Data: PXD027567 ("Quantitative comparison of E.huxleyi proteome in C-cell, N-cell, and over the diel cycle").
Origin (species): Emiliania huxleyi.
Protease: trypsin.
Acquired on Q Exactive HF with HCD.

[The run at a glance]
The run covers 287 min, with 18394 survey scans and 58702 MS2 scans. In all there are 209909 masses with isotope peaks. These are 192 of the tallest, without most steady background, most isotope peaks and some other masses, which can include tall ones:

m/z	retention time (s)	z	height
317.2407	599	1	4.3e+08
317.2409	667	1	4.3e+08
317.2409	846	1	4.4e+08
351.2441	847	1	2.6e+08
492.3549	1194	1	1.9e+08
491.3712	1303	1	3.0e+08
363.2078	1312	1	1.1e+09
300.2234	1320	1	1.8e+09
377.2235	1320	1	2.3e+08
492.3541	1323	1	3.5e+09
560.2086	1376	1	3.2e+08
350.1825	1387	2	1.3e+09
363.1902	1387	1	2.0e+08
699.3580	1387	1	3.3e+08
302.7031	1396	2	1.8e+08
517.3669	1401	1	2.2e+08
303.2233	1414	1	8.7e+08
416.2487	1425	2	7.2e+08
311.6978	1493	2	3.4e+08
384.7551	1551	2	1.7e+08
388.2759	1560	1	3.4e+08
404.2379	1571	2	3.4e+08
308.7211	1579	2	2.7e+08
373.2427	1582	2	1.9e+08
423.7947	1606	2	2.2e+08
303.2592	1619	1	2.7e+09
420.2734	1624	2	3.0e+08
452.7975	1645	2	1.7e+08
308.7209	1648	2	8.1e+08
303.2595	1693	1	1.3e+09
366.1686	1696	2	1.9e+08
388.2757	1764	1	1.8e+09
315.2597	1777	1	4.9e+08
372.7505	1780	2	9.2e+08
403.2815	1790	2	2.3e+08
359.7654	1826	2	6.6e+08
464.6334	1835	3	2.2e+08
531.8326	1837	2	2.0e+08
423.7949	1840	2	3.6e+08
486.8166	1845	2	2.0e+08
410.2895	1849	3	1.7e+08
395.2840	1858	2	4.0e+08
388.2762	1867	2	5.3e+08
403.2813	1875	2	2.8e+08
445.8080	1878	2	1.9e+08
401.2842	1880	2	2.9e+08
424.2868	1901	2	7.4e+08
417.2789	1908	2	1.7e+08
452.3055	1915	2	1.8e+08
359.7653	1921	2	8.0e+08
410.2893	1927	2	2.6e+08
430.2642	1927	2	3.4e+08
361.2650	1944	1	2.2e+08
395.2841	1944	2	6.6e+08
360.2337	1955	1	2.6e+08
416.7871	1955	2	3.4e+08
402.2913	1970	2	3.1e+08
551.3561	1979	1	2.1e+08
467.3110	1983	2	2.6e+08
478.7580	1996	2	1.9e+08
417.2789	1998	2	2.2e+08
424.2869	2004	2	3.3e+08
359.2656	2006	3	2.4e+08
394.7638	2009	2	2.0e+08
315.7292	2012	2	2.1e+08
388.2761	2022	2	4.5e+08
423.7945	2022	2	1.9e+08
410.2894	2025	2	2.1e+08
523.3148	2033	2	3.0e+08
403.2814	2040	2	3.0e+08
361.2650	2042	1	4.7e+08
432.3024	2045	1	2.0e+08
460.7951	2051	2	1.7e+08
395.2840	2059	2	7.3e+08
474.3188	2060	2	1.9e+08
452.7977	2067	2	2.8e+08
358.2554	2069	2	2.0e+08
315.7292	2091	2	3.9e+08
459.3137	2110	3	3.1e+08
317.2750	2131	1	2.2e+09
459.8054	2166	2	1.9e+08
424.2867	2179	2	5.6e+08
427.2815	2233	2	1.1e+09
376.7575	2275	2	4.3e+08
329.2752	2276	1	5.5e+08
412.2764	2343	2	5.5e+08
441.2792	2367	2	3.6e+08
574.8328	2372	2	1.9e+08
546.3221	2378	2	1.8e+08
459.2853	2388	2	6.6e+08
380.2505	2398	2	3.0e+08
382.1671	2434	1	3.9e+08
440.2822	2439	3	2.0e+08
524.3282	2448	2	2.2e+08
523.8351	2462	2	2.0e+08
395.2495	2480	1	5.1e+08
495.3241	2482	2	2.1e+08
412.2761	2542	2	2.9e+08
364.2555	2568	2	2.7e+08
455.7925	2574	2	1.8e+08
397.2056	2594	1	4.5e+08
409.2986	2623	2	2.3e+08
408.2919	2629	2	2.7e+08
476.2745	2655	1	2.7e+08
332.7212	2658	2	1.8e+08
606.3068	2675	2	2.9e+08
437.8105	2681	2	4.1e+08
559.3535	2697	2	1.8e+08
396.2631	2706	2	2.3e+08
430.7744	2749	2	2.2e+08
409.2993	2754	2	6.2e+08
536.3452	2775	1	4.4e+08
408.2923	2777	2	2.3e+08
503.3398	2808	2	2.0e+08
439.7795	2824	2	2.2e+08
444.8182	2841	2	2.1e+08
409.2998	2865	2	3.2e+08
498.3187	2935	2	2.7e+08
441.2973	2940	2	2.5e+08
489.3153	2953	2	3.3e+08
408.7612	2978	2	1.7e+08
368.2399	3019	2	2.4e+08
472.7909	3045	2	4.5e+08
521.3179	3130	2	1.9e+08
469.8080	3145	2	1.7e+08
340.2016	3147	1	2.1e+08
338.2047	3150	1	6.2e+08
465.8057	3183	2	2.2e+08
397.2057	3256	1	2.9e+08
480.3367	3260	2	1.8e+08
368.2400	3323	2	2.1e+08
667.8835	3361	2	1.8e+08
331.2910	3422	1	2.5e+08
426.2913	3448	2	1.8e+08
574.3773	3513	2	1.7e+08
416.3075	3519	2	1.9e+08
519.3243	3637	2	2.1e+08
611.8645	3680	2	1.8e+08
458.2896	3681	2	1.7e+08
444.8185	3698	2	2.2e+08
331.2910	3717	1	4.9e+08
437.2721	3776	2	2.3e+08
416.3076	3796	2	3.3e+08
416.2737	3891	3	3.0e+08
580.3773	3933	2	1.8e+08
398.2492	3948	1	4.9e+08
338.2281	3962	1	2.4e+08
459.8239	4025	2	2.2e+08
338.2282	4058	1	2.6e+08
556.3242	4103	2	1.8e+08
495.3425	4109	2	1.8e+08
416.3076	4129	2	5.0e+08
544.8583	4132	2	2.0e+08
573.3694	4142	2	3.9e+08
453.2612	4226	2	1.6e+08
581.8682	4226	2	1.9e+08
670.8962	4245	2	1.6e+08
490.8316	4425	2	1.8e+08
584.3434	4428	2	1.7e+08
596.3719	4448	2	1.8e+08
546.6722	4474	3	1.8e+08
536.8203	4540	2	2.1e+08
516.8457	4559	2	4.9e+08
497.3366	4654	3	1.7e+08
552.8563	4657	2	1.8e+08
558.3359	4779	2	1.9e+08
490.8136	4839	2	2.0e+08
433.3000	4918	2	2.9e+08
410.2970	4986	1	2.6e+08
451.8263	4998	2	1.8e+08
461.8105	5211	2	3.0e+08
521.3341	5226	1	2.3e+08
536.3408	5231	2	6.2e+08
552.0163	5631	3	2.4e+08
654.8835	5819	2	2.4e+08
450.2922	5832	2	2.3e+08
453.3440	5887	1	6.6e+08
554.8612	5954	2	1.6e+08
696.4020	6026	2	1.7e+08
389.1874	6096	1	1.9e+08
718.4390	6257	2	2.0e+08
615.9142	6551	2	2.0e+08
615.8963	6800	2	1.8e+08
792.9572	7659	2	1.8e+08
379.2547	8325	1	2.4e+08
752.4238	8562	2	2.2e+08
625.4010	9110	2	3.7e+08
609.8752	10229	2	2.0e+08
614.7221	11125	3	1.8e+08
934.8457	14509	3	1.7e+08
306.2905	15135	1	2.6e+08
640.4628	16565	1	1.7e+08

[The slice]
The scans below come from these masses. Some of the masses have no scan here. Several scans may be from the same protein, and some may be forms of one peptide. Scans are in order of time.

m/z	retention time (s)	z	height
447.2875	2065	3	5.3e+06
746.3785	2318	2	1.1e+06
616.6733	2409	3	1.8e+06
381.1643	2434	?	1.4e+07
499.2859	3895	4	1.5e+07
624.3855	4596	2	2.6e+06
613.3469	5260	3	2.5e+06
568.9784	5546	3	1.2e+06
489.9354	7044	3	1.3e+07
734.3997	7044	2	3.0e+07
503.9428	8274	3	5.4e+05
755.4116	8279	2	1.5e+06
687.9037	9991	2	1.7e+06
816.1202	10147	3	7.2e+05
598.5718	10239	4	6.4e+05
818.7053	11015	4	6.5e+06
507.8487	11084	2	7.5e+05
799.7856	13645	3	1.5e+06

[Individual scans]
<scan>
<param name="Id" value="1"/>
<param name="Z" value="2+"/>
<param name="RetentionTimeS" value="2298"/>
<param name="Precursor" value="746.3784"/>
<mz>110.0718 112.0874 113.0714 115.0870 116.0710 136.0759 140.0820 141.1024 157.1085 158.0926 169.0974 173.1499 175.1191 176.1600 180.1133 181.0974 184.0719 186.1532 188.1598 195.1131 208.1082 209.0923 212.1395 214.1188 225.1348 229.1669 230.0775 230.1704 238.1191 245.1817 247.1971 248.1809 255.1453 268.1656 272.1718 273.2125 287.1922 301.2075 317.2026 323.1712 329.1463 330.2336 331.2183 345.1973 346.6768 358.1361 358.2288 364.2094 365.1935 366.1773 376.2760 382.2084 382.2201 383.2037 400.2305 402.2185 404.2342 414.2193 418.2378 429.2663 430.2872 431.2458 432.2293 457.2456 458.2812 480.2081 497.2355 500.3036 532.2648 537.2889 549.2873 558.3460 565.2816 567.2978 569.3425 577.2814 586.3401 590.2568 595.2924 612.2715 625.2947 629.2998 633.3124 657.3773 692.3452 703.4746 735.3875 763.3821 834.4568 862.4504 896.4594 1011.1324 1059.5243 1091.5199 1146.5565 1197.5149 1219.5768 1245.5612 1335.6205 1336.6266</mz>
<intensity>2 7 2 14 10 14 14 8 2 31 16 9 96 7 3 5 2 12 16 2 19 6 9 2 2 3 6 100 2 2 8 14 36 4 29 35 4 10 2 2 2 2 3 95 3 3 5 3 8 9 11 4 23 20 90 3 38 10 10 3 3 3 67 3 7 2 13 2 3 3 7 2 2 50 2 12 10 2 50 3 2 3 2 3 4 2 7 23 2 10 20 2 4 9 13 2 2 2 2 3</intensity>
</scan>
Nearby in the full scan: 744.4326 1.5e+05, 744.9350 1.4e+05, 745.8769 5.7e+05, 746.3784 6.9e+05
Candidates, best first:
1. [TMT6plex]-DSYPAVNDQPR as its M+1 isotope [99%]
From: a variant or close relative of Large ribosomal subunit protein uL18 C-terminal eukaryotes domain-containing protein (EMIHUDRAFT_434648, R1D1T8)
Peak identities: y1 at 175.1191; y2 at 272.1718; y3 at 400.2305; y5 at 629.2998; y8 at 896.4594; y9 at 1059.5243; y10 at 1146.5565; b1 at 345.1973; b2 at 432.2293; b3 at 595.2924; b4 at 692.3452; b5 at 763.3821; b6 at 862.4504; b8 at 1091.5199; b9 at 1219.5768; y1-H2O at 157.1085; y1-NH3 at 158.0926; y2-NH3 at 255.1453; y3-H2O at 382.2201; y3-NH3 at 383.2037; y5-NH3 at 612.2715; b2-H2O at 414.2193; b3-H2O at 577.2814; a1 at 317.2026; a2 at 404.2342; a3 at 567.2978; a5 at 735.3875; a6 at 834.4568; PA-CO internal at 141.1024; PA internal at 169.0974; VN internal at 214.1188; ND internal at 230.0775; PAV internal at 268.1656; VND internal at 329.1463; NDQ internal at 358.1361; PAVN internal at 382.2084; PAVND internal at 497.2355; PAVNDQ internal at 625.2947; immonium R-NH3 at 112.0874; immonium Y at 136.0759; intact tag at 230.1704

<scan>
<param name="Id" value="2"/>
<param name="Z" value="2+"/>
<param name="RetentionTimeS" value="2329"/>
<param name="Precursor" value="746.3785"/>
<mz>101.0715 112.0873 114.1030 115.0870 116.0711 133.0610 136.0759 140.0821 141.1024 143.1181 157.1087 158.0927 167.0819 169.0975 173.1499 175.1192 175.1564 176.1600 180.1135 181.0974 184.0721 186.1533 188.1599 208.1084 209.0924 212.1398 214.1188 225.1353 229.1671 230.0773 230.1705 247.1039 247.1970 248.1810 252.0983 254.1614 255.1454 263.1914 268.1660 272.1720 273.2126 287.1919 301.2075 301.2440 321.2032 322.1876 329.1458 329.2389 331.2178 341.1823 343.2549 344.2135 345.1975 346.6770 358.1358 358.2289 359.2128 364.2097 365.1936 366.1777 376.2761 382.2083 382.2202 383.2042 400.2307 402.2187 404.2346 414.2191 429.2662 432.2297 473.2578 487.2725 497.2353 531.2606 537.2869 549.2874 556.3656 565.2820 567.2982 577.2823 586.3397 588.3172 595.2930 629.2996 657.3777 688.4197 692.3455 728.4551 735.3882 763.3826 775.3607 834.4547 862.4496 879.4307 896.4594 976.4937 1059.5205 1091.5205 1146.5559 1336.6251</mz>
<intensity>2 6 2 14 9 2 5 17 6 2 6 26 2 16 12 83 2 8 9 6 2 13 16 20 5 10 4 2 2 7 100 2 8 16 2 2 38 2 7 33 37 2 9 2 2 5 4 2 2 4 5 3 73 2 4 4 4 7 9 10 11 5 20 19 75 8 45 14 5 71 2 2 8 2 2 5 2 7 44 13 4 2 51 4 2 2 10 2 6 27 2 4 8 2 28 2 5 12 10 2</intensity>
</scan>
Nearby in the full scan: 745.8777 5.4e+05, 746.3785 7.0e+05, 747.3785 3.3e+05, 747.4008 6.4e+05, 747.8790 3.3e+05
Candidates, best first:
1. [TMT6plex]-DSYPAVNDQPR as its M+1 isotope [99%]
From: a variant or close relative of Large ribosomal subunit protein uL18 C-terminal eukaryotes domain-containing protein (EMIHUDRAFT_434648, R1D1T8)
Peak identities: y1 at 175.1192; y2 at 272.1720; y3 at 400.2307; y5 at 629.2996; y8 at 896.4594; y9 at 1059.5205; y10 at 1146.5559; b1 at 345.1975; b2 at 432.2297; b3 at 595.2930; b4 at 692.3455; b5 at 763.3826; b6 at 862.4496; b7 at 976.4937; b8 at 1091.5205; y1-H2O at 157.1087; y1-NH3 at 158.0927; y2-H2O at 254.1614; y2-NH3 at 255.1454; y3-H2O at 382.2202; y3-NH3 at 383.2042; y8-NH3 at 879.4307; b2-H2O at 414.2191; b3-H2O at 577.2823; a2 at 404.2346; a3 at 567.2982; a5 at 735.3882; a6 at 834.4547; PA-CO internal at 141.1024; PA internal at 169.0975; VN internal at 214.1188; ND internal at 230.0773; PAV internal at 268.1660; VND internal at 329.1458; NDQ internal at 358.1358; PAVN internal at 382.2083; PAVND internal at 497.2353; immonium Q at 101.0715; immonium R-NH3 at 112.0873; immonium Y at 136.0759; intact tag at 230.1705

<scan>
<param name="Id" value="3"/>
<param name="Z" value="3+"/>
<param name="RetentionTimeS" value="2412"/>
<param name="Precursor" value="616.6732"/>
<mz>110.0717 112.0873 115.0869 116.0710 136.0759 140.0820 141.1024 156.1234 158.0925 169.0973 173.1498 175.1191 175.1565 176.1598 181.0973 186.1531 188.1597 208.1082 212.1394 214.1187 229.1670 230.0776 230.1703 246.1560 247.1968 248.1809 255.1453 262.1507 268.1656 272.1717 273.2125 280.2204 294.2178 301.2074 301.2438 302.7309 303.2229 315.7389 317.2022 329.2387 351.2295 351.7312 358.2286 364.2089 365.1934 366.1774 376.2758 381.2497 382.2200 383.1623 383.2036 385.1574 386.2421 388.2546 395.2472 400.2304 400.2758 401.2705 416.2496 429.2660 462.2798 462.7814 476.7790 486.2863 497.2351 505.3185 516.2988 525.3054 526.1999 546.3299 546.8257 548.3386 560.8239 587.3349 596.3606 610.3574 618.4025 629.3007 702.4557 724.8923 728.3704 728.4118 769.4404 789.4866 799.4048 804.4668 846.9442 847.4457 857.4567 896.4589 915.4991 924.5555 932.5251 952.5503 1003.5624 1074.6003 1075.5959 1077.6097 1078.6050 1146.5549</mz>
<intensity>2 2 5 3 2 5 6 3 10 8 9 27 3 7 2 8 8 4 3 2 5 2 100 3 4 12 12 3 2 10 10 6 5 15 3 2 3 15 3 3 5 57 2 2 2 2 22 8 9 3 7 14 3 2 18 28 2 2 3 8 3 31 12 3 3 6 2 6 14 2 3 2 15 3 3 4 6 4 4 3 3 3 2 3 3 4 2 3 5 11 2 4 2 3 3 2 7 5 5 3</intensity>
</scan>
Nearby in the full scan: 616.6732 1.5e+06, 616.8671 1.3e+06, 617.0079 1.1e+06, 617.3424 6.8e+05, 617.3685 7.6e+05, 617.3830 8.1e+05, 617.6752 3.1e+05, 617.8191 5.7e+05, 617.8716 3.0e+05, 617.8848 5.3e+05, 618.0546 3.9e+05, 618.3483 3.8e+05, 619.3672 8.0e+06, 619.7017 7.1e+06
Candidates, best first:
1. [TMT6plex]-K[TMT6plex]DSYPAVNDQPR [99%]
From: a variant or close relative of Large ribosomal subunit protein uL18 C-terminal eukaryotes domain-containing protein (EMIHUDRAFT_434648, R1D1T8)
Peak identities: y1 at 175.1191; y2 at 272.1717; y3 at 400.2304; y5 at 629.3007; y6 at 728.3704; y7 at 799.4048; y8 at 896.4589; y10 at 1146.5549; b1++ at 294.2178; b2 at 702.4557; b2++ at 351.7312; b3 at 789.4866; b3++ at 395.2472; b4 at 952.5503; b4++ at 476.7790; b5++ at 525.3054; b6++ at 560.8239; b7++ at 610.3574; b9++ at 724.8923; y1-NH3 at 158.0925; y2-NH3 at 255.1453; y3-H2O at 382.2200; y3-NH3 at 383.2036; b3-H2O++ at 386.2421; b5-H2O++ at 516.2988; a4 at 924.5555; PAV internal at 268.1656; PAVND internal at 497.2351; immonium R-NH3 at 112.0873; immonium Y at 136.0759; intact tag at 230.1703

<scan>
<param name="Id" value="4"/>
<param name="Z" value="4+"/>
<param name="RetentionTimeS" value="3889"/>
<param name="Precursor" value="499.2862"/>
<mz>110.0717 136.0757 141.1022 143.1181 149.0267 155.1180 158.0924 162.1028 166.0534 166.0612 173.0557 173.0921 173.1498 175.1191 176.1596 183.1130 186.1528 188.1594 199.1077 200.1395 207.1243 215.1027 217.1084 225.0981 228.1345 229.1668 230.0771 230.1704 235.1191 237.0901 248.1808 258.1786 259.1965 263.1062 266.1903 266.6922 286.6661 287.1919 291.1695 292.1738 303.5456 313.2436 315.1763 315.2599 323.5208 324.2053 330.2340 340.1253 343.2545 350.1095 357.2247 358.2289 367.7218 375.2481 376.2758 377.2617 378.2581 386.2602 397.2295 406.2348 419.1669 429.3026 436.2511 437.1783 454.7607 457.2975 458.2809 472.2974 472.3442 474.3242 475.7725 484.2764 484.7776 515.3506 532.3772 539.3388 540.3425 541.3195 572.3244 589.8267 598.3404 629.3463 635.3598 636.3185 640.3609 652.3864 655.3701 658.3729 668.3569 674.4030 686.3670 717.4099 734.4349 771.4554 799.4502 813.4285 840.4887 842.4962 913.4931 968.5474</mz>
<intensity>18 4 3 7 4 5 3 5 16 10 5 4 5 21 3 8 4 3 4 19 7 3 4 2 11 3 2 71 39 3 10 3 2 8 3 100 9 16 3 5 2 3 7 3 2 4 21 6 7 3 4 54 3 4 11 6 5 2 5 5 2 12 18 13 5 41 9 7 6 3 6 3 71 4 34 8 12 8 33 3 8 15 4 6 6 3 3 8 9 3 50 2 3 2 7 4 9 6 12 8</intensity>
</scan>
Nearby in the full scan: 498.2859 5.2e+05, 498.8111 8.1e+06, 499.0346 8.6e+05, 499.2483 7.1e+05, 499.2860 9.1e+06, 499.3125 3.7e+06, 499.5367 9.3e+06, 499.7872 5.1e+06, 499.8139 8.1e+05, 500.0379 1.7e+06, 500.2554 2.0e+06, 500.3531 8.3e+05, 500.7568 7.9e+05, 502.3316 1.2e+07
Candidates, best first:
1. [TMT6plex]-GAVDGGLNIPHSDK[TMT6plex]R [99%]
From: Large ribosomal subunit protein uL18 C-terminal eukaryotes domain-containing protein (EMIHUDRAFT_434648, R1D1T8)
Peak identities: y1 at 175.1191; y2 at 532.3772; y2++ at 266.6922; y3++ at 324.2053; y4 at 734.4349; y4++ at 367.7218; y5++ at 436.2511; y5+++ at 291.1695; y6 at 968.5474; y6++ at 484.7776; y6+++ at 323.5208; y7++ at 541.3195; y8++ at 598.3404; b1 at 287.1919; b2 at 358.2289; b3 at 457.2975; b4 at 572.3244; b5 at 629.3463; b6 at 686.3670; b7 at 799.4502; b8 at 913.4931; y1-NH3 at 158.0924; y2-NH3 at 515.3506; y2-NH3++ at 258.1786; y4-NH3 at 717.4099; y6-H2O++ at 475.7725; y8-NH3++ at 589.8267; b6-H2O at 668.3569; a1 at 259.1965; a2 at 330.2340; a3 at 429.3026; a6 at 658.3729; a7 at 771.4554; DG internal at 173.0557; LN-CO internal at 200.1395; PH-CO internal at 207.1243; VD internal at 215.1027; HS internal at 225.0981; LN internal at 228.1345; DGG internal at 230.0771; PH internal at 235.1191; HSD internal at 340.1253; PHSD internal at 437.1783; immonium H at 110.0717; intact tag at 230.1704

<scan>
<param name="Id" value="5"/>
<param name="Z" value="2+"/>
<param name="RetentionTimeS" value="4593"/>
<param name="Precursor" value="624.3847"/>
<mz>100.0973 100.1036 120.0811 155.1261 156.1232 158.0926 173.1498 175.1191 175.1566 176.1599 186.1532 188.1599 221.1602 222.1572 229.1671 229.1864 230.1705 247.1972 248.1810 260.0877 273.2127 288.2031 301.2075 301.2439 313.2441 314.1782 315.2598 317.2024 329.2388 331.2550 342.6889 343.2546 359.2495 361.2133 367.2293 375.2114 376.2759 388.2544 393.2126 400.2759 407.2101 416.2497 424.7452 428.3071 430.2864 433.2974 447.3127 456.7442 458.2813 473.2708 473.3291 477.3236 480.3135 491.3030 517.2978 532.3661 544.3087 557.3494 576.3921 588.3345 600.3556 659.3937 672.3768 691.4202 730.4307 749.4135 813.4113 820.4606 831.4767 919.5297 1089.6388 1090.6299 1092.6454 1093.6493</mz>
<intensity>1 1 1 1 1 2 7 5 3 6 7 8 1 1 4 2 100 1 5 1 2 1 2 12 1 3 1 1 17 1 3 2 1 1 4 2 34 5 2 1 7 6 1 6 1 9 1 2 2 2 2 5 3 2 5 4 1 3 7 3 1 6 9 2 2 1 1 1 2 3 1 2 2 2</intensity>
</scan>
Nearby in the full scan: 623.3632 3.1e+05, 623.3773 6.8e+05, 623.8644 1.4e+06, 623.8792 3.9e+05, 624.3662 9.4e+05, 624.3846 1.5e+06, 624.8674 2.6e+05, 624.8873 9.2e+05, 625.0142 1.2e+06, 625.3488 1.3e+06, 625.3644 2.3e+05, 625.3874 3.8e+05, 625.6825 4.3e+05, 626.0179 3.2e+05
Candidates, best first:
1. [TMT6plex]-VVEDVTK[TMT6plex] [99%]
From: F-actin-capping protein subunit alpha (EMIHUDRAFT_111466, R1FKR8)
Peak identities: y1 at 376.2759; y2 at 477.3236; y3 at 576.3921; y4 at 691.4202; y5 at 820.4606; y6 at 919.5297; b1 at 329.2388; b2 at 428.3071; b3 at 557.3494; b4 at 672.3768; y1-NH3 at 359.2495; a1 at 301.2439; intact tag at 230.1705

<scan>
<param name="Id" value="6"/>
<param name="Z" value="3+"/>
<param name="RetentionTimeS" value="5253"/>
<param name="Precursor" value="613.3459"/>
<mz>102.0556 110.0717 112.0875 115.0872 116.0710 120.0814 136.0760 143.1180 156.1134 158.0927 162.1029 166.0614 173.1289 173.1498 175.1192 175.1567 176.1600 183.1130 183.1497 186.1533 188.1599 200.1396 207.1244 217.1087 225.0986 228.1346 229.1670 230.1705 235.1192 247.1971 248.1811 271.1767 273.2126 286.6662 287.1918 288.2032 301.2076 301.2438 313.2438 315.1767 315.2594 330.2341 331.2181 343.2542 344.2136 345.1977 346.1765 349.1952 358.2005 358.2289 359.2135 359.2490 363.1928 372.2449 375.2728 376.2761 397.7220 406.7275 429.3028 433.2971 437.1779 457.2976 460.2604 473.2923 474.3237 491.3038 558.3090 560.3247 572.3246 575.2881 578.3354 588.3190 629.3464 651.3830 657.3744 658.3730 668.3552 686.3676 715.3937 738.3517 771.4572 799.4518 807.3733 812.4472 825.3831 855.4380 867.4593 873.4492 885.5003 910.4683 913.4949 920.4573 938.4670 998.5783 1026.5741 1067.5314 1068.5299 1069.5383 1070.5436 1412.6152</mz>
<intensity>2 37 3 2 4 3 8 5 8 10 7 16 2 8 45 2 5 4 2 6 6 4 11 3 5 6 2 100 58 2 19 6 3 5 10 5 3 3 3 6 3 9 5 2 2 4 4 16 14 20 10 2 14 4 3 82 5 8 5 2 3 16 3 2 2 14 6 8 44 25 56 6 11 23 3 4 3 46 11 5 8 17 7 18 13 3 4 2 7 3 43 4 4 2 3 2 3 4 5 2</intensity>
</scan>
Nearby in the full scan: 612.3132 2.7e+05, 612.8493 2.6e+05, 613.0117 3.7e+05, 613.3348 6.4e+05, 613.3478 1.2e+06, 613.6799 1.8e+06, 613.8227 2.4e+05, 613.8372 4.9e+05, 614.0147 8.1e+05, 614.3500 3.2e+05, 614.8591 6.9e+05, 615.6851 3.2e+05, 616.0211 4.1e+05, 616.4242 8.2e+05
Against scan 4, this peptide measures about 156.10 Da lighter. Recurring here: scan 4's b1, b2, b3, b4, b5, b6, b7 and b8. Moved by the same mass, divided by the ion's charge: that scan's y2 to 376.2761 (y1 here), y4 to 578.3354 (y3 here), y5++ to 358.2005 (y4++ here), y6 to 812.4472 (y5 here), y6++ to 406.7275 (y5++ here).
Candidates, best first:
1. [TMT6plex]-GAVDGGLNIPHSDK[TMT6plex] [99%]
From: Large ribosomal subunit protein uL18 C-terminal eukaryotes domain-containing protein (EMIHUDRAFT_434648, R1D1T8)
Peak identities: y1 at 376.2761; y2 at 491.3038; y3 at 578.3354; y4 at 715.3937; y4++ at 358.2005; y5 at 812.4472; y5++ at 406.7275; b1 at 287.1918; b2 at 358.2289; b3 at 457.2976; b4 at 572.3246; b5 at 629.3464; b6 at 686.3676; b7 at 799.4518; b8 at 913.4949; b9 at 1026.5741; y1-NH3 at 359.2490; y2-H2O at 473.2923; y3-H2O at 560.3247; y4-H2O++ at 349.1952; y5-H2O++ at 397.7220; b6-H2O at 668.3552; a2 at 330.2341; a3 at 429.3028; a6 at 658.3730; a7 at 771.4572; a8 at 885.5003; a9 at 998.5783; LN-CO internal at 200.1396; PH-CO internal at 207.1244; HS internal at 225.0986; LN internal at 228.1346; PH internal at 235.1192; PHSD internal at 437.1779; immonium H at 110.0717; intact tag at 230.1705
Apparently also in the isolation window: [TMT6plex]-ETDYSILR (2+), giving y1 at 175.1192; y2 at 288.2032; b2 at 460.2604; b3 at 575.2881; y5 at 651.3830; b4 at 738.3517; b5 at 825.3831; y7 at 867.4593; b6 at 938.4670

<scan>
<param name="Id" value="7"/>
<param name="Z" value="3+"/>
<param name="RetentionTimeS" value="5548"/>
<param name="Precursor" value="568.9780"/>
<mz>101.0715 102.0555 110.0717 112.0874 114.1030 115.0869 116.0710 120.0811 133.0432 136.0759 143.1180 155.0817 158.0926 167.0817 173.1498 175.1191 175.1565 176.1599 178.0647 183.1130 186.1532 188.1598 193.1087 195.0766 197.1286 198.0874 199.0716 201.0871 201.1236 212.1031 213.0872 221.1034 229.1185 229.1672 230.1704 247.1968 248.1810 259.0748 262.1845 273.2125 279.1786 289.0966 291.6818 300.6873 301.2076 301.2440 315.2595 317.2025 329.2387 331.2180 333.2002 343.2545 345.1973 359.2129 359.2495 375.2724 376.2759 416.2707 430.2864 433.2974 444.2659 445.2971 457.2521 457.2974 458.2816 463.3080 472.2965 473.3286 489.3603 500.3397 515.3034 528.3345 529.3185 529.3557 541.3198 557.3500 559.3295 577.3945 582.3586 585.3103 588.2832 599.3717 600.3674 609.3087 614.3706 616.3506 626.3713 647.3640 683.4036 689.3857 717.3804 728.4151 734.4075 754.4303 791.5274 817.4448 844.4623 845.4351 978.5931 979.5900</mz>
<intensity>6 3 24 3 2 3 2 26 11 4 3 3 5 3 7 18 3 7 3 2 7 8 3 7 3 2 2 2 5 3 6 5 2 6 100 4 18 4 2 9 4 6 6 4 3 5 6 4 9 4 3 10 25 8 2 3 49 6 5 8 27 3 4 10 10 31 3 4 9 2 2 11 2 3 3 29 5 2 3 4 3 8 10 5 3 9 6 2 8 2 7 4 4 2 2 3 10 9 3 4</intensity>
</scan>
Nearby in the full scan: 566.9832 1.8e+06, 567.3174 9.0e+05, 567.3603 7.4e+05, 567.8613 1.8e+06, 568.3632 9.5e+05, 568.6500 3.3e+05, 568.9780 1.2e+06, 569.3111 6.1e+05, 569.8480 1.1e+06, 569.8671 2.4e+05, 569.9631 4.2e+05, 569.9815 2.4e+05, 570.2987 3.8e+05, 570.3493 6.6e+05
Candidates, best first:
1. [TMT6plex]-DVIC[Carbamidomethyl]QIM[Oxidation]HSK[TMT6plex] [99%]
From: Large ribosomal subunit protein uL18 C-terminal eukaryotes domain-containing protein (EMIHUDRAFT_434648, R1D1T8)
Peak identities: y1 at 376.2759; y2 at 463.3080; y3 at 600.3674; y3++ at 300.6873; b1 at 345.1973; b2 at 444.2659; b3 at 557.3500; b4 at 717.3804; b5 at 845.4351; y1-NH3 at 359.2495; y2-H2O at 445.2971; y3-H2O at 582.3586; y3-H2O++ at 291.6818; y4-CH4SO at 683.4036; a1 at 317.2025; a2 at 416.2707; a3 at 529.3557; a4 at 689.3857; a5 at 817.4448; immonium Q at 101.0715; immonium H at 110.0717; immonium C(cam) at 133.0432; intact tag at 230.1704

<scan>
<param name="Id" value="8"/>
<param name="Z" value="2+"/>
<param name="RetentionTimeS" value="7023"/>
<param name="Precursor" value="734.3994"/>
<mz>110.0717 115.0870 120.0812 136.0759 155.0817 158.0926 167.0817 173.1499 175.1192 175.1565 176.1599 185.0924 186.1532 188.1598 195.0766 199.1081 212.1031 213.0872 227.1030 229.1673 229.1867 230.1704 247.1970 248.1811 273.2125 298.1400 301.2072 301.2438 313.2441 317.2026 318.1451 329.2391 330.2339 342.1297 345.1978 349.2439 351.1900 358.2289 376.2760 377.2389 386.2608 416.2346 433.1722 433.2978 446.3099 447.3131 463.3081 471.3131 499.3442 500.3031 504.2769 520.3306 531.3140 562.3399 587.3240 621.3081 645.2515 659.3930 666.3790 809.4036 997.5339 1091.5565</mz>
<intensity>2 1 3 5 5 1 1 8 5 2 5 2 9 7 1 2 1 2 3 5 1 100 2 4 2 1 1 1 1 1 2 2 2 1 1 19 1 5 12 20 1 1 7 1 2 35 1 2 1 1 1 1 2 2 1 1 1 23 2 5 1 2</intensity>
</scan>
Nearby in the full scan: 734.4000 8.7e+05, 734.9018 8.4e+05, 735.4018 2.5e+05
Candidates, best first:
1. [TMT6plex]-FPGYDPDAK[TMT6plex] [99%]
From: Large ribosomal subunit protein uL18 C-terminal eukaryotes domain-containing protein (EMIHUDRAFT_434648, R1D1T8)
Peak identities: y1 at 376.2760; y2 at 447.3131; y3 at 562.3399; y4 at 659.3930; y8 at 1091.5565; b1 at 377.2389; b3 at 531.3140; b5 at 809.4036; a1 at 349.2439; PGY internal at 318.1451; PGYD internal at 433.1722; PGYDPD internal at 645.2515; immonium F at 120.0812; immonium Y at 136.0759; intact tag at 230.1704

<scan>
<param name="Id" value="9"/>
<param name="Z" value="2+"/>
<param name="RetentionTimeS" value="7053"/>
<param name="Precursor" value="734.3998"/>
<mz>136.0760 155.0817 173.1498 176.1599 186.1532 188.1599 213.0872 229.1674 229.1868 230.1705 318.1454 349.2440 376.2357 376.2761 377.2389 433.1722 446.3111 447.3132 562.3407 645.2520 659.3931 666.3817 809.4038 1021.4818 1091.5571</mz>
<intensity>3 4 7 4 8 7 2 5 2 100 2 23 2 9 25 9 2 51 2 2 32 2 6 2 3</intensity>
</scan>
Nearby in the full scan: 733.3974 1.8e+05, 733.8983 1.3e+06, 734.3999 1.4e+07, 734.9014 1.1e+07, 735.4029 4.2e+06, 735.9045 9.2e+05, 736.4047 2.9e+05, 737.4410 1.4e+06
Same precursor as scan 8. Shared peaks include that scan's b1, b5, y1, y2, y3, y4 and y8.
Candidates, best first:
1. [TMT6plex]-FPGYDPDAK[TMT6plex] [99%]
From: Large ribosomal subunit protein uL18 C-terminal eukaryotes domain-containing protein (EMIHUDRAFT_434648, R1D1T8)
Peak identities: y1 at 376.2761; y2 at 447.3132; y3 at 562.3407; y4 at 659.3931; y8 at 1091.5571; b1 at 377.2389; b5 at 809.4038; b7 at 1021.4818; a1 at 349.2440; PG internal at 155.0817; DP internal at 213.0872; PGY internal at 318.1454; PGYD internal at 433.1722; PGYDPD internal at 645.2520; immonium Y at 136.0760; intact tag at 230.1705

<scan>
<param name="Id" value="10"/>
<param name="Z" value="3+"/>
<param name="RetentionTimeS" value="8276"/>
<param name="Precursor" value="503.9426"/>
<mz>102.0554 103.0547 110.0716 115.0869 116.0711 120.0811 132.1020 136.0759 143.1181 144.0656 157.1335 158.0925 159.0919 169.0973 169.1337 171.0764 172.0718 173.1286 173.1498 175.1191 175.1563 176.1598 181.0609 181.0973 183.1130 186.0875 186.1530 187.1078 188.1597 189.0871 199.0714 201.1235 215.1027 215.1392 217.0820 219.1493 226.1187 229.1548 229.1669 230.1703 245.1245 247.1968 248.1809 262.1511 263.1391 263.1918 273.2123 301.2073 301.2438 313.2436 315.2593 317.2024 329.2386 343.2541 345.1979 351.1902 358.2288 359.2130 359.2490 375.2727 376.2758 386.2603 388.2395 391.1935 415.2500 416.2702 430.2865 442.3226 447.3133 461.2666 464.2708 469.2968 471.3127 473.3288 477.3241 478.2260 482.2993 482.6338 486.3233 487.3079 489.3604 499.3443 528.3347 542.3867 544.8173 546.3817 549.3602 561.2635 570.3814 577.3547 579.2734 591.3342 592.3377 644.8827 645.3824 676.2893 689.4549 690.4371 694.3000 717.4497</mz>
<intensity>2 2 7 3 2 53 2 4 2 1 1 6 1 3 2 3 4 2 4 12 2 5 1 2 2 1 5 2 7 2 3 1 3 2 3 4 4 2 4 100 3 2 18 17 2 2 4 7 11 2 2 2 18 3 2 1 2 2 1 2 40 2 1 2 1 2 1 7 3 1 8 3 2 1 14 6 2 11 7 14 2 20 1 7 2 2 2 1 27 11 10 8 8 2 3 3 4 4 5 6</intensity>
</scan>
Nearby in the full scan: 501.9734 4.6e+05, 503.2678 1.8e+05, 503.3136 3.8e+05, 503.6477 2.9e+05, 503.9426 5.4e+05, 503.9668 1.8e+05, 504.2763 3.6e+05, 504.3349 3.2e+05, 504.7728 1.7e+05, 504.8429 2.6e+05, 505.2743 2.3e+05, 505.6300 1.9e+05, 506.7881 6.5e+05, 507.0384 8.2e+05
Candidates, best first:
1. [TMT6plex]-VIGAFVDTSESR [99%]
From: Putative death-specific protein with Ca binding EF hand domain (EMIHUDRAFT_422325, R1DHD0)
Peak identities: y1 at 175.1191; y2 at 262.1511; y3 at 391.1935; y4 at 478.2260; y5 at 579.2734; y6 at 694.3000; b1 at 329.2386; b2 at 442.3226; b3 at 499.3443; b4 at 570.3814; b5 at 717.4497; y1-NH3 at 158.0925; y2-NH3 at 245.1245; y5-H2O at 561.2635; y6-H2O at 676.2893; a1 at 301.2438; a4 at 542.3867; a5 at 689.4549; immonium E at 102.0554; immonium F at 120.0811; intact tag at 230.1703

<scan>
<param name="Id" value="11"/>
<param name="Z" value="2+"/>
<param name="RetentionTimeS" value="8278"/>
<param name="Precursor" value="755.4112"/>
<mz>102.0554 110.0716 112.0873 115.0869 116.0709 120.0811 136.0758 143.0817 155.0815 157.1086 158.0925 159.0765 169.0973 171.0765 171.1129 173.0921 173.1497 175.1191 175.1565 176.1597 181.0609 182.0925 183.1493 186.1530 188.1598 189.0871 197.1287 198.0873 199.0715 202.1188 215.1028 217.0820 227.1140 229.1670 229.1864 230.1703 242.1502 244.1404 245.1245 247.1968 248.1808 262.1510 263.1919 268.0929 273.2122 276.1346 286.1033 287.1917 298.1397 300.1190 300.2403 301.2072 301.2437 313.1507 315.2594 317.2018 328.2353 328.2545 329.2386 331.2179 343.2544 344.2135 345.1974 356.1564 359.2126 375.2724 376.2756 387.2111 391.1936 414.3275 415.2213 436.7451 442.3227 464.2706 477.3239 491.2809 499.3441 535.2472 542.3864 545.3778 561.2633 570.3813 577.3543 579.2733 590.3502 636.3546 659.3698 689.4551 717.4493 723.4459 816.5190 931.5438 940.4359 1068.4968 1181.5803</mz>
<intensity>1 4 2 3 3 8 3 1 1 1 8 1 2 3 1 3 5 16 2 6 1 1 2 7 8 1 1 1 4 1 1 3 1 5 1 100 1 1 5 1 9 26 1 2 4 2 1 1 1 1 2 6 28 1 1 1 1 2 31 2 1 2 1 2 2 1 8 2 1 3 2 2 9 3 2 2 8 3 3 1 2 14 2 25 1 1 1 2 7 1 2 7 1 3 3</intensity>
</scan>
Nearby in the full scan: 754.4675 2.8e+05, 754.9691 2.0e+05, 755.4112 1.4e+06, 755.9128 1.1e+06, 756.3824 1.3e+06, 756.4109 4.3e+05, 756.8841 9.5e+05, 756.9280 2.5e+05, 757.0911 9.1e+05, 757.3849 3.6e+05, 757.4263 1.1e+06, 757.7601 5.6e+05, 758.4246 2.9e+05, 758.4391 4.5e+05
Same neutral mass as scan 10, at another charge and at about the same time. Shared peaks include scan 10's b2, b3, b4, b5, y1, y2, y3 and y5.
Candidates, best first:
1. [TMT6plex]-VIGAFVDTSESR [99%]
From: Putative death-specific protein with Ca binding EF hand domain (EMIHUDRAFT_422325, R1DHD0)
Peak identities: y1 at 175.1191; y2 at 262.1510; y3 at 391.1936; y5 at 579.2733; y8 at 940.4359; y10 at 1068.4968; y11 at 1181.5803; b1 at 329.2386; b2 at 442.3227; b3 at 499.3441; b4 at 570.3813; b5 at 717.4493; b6 at 816.5190; b7 at 931.5438; y1-H2O at 157.1086; y1-NH3 at 158.0925; y2-H2O at 244.1404; y2-NH3 at 245.1245; y5-H2O at 561.2633; a1 at 301.2437; a2 at 414.3275; a4 at 542.3864; a5 at 689.4551; TS-H2O internal at 171.0765; IG internal at 171.1129; TS internal at 189.0871; DT-H2O internal at 199.0715; VD internal at 215.1028; DT internal at 217.0820; IGA internal at 242.1502; GAF internal at 276.1346; immonium E at 102.0554; immonium R-NH3 at 112.0873; immonium F at 120.0811; intact tag at 230.1703

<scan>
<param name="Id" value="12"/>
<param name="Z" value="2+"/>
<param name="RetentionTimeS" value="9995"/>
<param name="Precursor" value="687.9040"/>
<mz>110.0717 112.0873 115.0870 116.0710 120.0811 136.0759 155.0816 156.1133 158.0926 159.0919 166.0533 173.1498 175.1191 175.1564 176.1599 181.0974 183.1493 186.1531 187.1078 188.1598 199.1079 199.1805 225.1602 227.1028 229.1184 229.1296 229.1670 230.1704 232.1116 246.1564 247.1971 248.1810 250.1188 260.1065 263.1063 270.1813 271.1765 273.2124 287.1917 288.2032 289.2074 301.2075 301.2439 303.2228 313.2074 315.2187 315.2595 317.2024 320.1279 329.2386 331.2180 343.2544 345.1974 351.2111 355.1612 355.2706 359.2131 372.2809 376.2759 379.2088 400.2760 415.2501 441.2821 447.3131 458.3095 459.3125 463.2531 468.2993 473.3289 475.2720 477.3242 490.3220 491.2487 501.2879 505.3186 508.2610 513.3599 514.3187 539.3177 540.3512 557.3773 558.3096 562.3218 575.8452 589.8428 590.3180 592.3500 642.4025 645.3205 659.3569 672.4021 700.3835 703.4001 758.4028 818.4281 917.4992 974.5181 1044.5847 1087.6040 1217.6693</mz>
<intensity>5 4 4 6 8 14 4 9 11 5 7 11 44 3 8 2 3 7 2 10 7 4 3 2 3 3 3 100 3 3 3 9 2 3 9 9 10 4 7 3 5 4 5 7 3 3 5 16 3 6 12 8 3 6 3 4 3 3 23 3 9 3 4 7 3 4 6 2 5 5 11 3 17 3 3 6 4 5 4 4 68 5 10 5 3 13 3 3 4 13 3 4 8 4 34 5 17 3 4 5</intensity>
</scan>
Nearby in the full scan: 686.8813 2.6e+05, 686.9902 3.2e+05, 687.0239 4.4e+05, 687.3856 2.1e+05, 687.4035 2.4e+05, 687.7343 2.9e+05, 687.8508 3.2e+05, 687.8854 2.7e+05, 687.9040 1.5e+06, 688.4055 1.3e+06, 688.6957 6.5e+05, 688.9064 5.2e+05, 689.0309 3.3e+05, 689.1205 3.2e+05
Candidates, best first:
1. [TMT6plex]-TC[Carbamidomethyl]VLDVGLIR [99%]
From: Large ribosomal subunit protein uL18 C-terminal eukaryotes domain-containing protein (EMIHUDRAFT_434648, R1D1T8)
Peak identities: y1 at 175.1191; y2 at 288.2032; y4 at 458.3095; y5 at 557.3773; y6 at 672.4021; y9 at 1044.5847; b1 at 331.2180; b2 at 491.2487; b3 at 590.3180; b4 at 703.4001; b5 at 818.4281; b6 at 917.4992; b7 at 974.5181; b8 at 1087.6040; y1-NH3 at 158.0926; y2-NH3 at 271.1765; y4-NH3 at 441.2821; y5-NH3 at 540.3512; a1 at 303.2228; a2 at 463.2531; a3 at 562.3218; VGL internal at 270.1813; immonium R-NH3 at 112.0873; intact tag at 230.1704

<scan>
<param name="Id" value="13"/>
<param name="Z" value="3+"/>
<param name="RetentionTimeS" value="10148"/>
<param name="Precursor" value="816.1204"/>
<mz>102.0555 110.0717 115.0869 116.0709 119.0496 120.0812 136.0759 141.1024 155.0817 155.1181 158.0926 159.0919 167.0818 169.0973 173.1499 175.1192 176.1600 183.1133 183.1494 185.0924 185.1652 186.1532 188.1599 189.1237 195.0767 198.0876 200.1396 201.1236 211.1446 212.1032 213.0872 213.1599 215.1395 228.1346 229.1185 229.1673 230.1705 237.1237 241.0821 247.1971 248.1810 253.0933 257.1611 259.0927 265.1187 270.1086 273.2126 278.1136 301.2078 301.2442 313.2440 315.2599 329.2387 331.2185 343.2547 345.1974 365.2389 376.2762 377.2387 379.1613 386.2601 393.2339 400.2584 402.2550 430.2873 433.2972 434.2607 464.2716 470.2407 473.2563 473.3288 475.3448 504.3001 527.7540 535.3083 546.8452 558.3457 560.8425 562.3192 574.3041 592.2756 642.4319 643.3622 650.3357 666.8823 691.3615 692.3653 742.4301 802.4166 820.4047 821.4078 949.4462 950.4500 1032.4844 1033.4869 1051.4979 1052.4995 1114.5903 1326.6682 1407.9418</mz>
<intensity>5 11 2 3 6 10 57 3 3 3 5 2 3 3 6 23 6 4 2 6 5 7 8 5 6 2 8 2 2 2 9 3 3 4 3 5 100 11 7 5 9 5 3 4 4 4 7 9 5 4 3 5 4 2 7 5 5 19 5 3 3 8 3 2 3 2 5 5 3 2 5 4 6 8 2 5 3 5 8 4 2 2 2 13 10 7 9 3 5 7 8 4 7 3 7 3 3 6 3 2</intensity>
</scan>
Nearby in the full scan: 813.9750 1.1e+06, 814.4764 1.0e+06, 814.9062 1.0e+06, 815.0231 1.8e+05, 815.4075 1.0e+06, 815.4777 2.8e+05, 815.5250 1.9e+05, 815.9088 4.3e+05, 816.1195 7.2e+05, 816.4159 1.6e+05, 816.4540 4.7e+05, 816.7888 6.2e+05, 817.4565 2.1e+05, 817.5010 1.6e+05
Candidates, best first:
1. [TMT6plex]-YAADK[TMT6plex]LPDATVTTYGFVR [90%]
From: F-actin-capping protein subunit alpha (EMIHUDRAFT_111466, R1FKR8)
Peak identities: y1 at 175.1192; y10 at 1114.5903; y12 at 1326.6682; b1 at 393.2339; b2 at 464.2716; b3 at 535.3083; b4 at 650.3357; b5++ at 504.3001; b6++ at 560.8425; b8++ at 666.8823; y1-NH3 at 158.0926; y2-NH3 at 257.1611; a1 at 365.2389; immonium F at 120.0812; immonium Y at 136.0759; intact tag at 230.1705

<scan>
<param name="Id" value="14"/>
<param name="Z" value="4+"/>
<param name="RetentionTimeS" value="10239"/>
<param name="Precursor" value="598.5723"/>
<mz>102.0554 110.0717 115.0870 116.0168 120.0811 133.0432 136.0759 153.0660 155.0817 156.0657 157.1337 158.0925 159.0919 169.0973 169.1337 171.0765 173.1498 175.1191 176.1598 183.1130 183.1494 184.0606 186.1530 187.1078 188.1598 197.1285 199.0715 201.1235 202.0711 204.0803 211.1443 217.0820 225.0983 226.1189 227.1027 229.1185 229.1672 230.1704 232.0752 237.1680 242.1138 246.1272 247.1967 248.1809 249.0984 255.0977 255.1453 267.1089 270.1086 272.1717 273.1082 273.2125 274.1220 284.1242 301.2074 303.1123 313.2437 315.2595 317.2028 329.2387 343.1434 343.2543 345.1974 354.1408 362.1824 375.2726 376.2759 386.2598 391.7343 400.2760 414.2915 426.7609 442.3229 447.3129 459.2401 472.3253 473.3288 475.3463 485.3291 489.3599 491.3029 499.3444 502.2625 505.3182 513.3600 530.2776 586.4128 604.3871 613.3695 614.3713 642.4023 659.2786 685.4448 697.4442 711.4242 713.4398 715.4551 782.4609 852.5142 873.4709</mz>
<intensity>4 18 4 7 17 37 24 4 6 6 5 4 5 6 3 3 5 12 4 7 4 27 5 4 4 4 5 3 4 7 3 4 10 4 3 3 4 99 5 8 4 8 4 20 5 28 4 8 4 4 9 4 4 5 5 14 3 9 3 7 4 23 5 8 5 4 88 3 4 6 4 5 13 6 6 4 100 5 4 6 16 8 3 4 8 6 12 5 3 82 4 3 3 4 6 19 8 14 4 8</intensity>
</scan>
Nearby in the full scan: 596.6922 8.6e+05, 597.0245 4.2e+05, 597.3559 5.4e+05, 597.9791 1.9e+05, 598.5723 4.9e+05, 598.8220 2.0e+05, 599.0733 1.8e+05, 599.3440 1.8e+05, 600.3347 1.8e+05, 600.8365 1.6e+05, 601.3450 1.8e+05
Candidates, best first:
1. [TMT6plex]-IVGDVC[Carbamidomethyl]LC[Carbamidomethyl]AAYSHELPK[TMT6plex] as its M+1 isotope [99%]
From: Large ribosomal subunit protein uL18 C-terminal eukaryotes domain-containing protein (EMIHUDRAFT_434648, R1D1T8)
Peak identities: y1 at 376.2759; y2 at 473.3288; y2++ at 237.1680; y3 at 586.4128; y4 at 715.4551; y5 at 852.5142; y5++ at 426.7609; b1 at 343.2543; b2 at 442.3229; b3 at 499.3444; b4 at 614.3713; b5 at 713.4398; b6 at 873.4709; y4-H2O at 697.4442; a1 at 315.2595; a5 at 685.4448; LP-CO internal at 183.1494; C[Carbamidomethyl]A-CO internal at 204.0803; LP internal at 211.1443; SH internal at 225.0983; C[Carbamidomethyl]A internal at 232.0752; C[Carbamidomethyl]L-CO internal at 246.1272; HE-H2O internal at 249.0984; HE internal at 267.1089; C[Carbamidomethyl]L internal at 274.1220; C[Carbamidomethyl]AA internal at 303.1123; SHE internal at 354.1408; immonium E at 102.0554; immonium H at 110.0717; immonium C(cam) at 133.0432; immonium Y at 136.0759; intact tag at 230.1704

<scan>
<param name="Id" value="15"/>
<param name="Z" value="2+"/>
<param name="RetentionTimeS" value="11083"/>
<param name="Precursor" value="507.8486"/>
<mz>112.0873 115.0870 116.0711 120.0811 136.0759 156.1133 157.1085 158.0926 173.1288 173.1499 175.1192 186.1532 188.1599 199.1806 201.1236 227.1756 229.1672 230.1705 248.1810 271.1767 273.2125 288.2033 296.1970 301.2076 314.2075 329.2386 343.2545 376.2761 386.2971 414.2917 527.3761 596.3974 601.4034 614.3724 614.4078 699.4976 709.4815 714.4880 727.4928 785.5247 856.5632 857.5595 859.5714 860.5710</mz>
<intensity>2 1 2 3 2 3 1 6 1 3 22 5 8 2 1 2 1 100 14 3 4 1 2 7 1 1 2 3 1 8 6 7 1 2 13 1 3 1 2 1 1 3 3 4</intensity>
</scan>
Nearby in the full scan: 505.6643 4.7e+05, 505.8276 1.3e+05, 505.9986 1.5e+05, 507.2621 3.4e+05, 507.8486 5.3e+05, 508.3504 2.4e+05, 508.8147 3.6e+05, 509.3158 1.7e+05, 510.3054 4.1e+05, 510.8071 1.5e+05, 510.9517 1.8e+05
Candidates, best first:
1. [TMT6plex]-ALLSLLR [95%]
2. [TMT6plex]-ALISLLR [5%]
The sequence fits with Ile and with Leu.
From: KHA domain-containing protein (EMIHUDRAFT_448593, R1B6M4)
Peak identities for the first candidate: y1 at 175.1192; y2 at 288.2033; y5 at 601.4034; y6 at 714.4880; b1 at 301.2076; b2 at 414.2917; b3 at 527.3761; b4 at 614.4078; b5 at 727.4928; y1-H2O at 157.1085; y1-NH3 at 158.0926; y2-NH3 at 271.1767; b4-H2O at 596.3974; b5-H2O at 709.4815; a1 at 273.2125; a2 at 386.2971; a5 at 699.4976; LLS-H2O internal at 296.1970; LLS internal at 314.2075; immonium R-NH3 at 112.0873; intact tag at 230.1705

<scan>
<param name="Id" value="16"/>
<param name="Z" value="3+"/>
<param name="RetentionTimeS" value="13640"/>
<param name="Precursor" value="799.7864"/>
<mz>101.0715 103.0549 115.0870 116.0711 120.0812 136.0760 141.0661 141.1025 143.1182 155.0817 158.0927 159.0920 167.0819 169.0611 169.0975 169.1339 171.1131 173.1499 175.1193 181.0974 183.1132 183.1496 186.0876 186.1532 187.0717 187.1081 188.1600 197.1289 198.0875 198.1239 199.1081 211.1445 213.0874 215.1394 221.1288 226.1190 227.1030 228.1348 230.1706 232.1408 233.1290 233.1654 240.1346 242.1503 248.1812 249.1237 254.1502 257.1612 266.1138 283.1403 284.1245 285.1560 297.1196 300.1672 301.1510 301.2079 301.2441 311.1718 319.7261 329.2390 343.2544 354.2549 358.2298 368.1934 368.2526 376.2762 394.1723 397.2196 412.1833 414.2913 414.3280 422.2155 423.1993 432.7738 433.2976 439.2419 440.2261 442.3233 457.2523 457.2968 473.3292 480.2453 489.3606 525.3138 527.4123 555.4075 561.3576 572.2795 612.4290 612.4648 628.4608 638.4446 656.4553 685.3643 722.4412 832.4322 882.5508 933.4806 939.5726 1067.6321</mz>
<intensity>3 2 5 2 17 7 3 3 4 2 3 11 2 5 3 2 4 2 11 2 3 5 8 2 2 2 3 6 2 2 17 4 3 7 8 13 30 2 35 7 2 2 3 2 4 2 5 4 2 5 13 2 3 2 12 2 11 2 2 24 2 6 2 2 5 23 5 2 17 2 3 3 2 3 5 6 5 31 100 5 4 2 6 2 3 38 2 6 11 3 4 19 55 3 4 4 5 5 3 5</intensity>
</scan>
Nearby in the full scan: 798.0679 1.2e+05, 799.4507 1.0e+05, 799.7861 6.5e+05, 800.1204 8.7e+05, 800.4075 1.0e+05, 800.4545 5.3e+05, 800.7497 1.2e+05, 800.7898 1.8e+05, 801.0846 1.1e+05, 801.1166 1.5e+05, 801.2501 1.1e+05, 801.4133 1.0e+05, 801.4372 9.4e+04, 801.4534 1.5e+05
Candidates, best first:
1. [TMT6plex]-VLLTPEGQLGGGLTFLDPQGR [99%]
From: F-actin-capping protein subunit alpha (EMIHUDRAFT_111466, R1FKR8)
Peak identities: y1 at 175.1193; y2 at 232.1408; y4 at 457.2523; y5 at 572.2795; y6 at 685.3643; y7 at 832.4322; y8 at 933.4806; b1 at 329.2390; b2 at 442.3233; b3 at 555.4075; b4 at 656.4553; b6 at 882.5508; b7 at 939.5726; b8 at 1067.6321; y1-NH3 at 158.0927; y4-H2O at 439.2419; y4-NH3 at 440.2261; b4-H2O at 638.4446; a1 at 301.2441; a2 at 414.3280; a3 at 527.4123; a4 at 628.4608; LG-CO internal at 143.1182; EG-H2O internal at 169.0611; LG internal at 171.1131; TP-H2O internal at 181.0974; GQ internal at 186.0876; EG internal at 187.0717; LT-H2O internal at 197.1289; PQ-CO internal at 198.1239; TP internal at 199.1081; DP internal at 213.0874; LT internal at 215.1394; TF-CO internal at 221.1288; PQ internal at 226.1190; PE internal at 227.1030; LGG internal at 228.1348; QL internal at 242.1503; TF internal at 249.1237; PEG-H2O internal at 266.1138; PQG internal at 283.1403; PEG internal at 284.1245; LGGG internal at 285.1560; PEGQ internal at 412.1833; immonium Q at 101.0715; immonium F at 120.0812; intact tag at 230.1706

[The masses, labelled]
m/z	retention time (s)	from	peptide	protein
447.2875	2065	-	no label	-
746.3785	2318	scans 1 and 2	[TMT6plex]-DSYPAVNDQPR as its M+1 isotope	a variant or close relative of Large ribosomal subunit protein uL18 C-terminal eukaryotes domain-containing protein (R1D1T8)
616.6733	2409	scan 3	[TMT6plex]-K[TMT6plex]DSYPAVNDQPR	a variant or close relative of Large ribosomal subunit protein uL18 C-terminal eukaryotes domain-containing protein (R1D1T8)
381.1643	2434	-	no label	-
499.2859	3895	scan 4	[TMT6plex]-GAVDGGLNIPHSDK[TMT6plex]R	Large ribosomal subunit protein uL18 C-terminal eukaryotes domain-containing protein (R1D1T8)
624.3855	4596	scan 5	[TMT6plex]-VVEDVTK[TMT6plex]	F-actin-capping protein subunit alpha (R1FKR8)
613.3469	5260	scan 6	[TMT6plex]-GAVDGGLNIPHSDK[TMT6plex]	Large ribosomal subunit protein uL18 C-terminal eukaryotes domain-containing protein (R1D1T8)
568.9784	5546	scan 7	[TMT6plex]-DVIC[Carbamidomethyl]QIM[Oxidation]HSK[TMT6plex]	Large ribosomal subunit protein uL18 C-terminal eukaryotes domain-containing protein (R1D1T8)
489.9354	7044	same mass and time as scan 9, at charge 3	[TMT6plex]-FPGYDPDAK[TMT6plex]	Large ribosomal subunit protein uL18 C-terminal eukaryotes domain-containing protein (R1D1T8)
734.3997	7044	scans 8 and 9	[TMT6plex]-FPGYDPDAK[TMT6plex]	Large ribosomal subunit protein uL18 C-terminal eukaryotes domain-containing protein (R1D1T8)
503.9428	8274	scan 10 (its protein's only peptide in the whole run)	[TMT6plex]-VIGAFVDTSESR	Putative death-specific protein with Ca binding EF hand domain (R1DHD0) (rests on one peptide)
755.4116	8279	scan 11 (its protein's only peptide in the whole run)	[TMT6plex]-VIGAFVDTSESR	Putative death-specific protein with Ca binding EF hand domain (R1DHD0) (rests on one peptide)
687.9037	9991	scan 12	[TMT6plex]-TC[Carbamidomethyl]VLDVGLIR	Large ribosomal subunit protein uL18 C-terminal eukaryotes domain-containing protein (R1D1T8)
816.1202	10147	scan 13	[TMT6plex]-YAADK[TMT6plex]LPDATVTTYGFVR	F-actin-capping protein subunit alpha (R1FKR8)
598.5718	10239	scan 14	[TMT6plex]-IVGDVC[Carbamidomethyl]LC[Carbamidomethyl]AAYSHELPK[TMT6plex] as its M+1 isotope	Large ribosomal subunit protein uL18 C-terminal eukaryotes domain-containing protein (R1D1T8)
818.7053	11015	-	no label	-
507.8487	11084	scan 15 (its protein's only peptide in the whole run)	[TMT6plex]-ALLSLLR	KHA domain-containing protein (R1B6M4) (rests on one peptide)
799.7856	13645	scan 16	[TMT6plex]-VLLTPEGQLGGGLTFLDPQGR	F-actin-capping protein subunit alpha (R1FKR8)

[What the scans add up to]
- Scans 1, 2, 3, 4, 6, 7, 8, 9, 12 and 14: 8 peptides of Large ribosomal subunit protein uL18 C-terminal eukaryotes domain-containing protein (EMIHUDRAFT_434648, R1D1T8) or of its close relatives.
- Scans 5, 13 and 16: 3 peptides of F-actin-capping protein subunit alpha (EMIHUDRAFT_111466, R1FKR8). These scans cover residues 34-40, 76-96 and 139-156 of its 305 residues.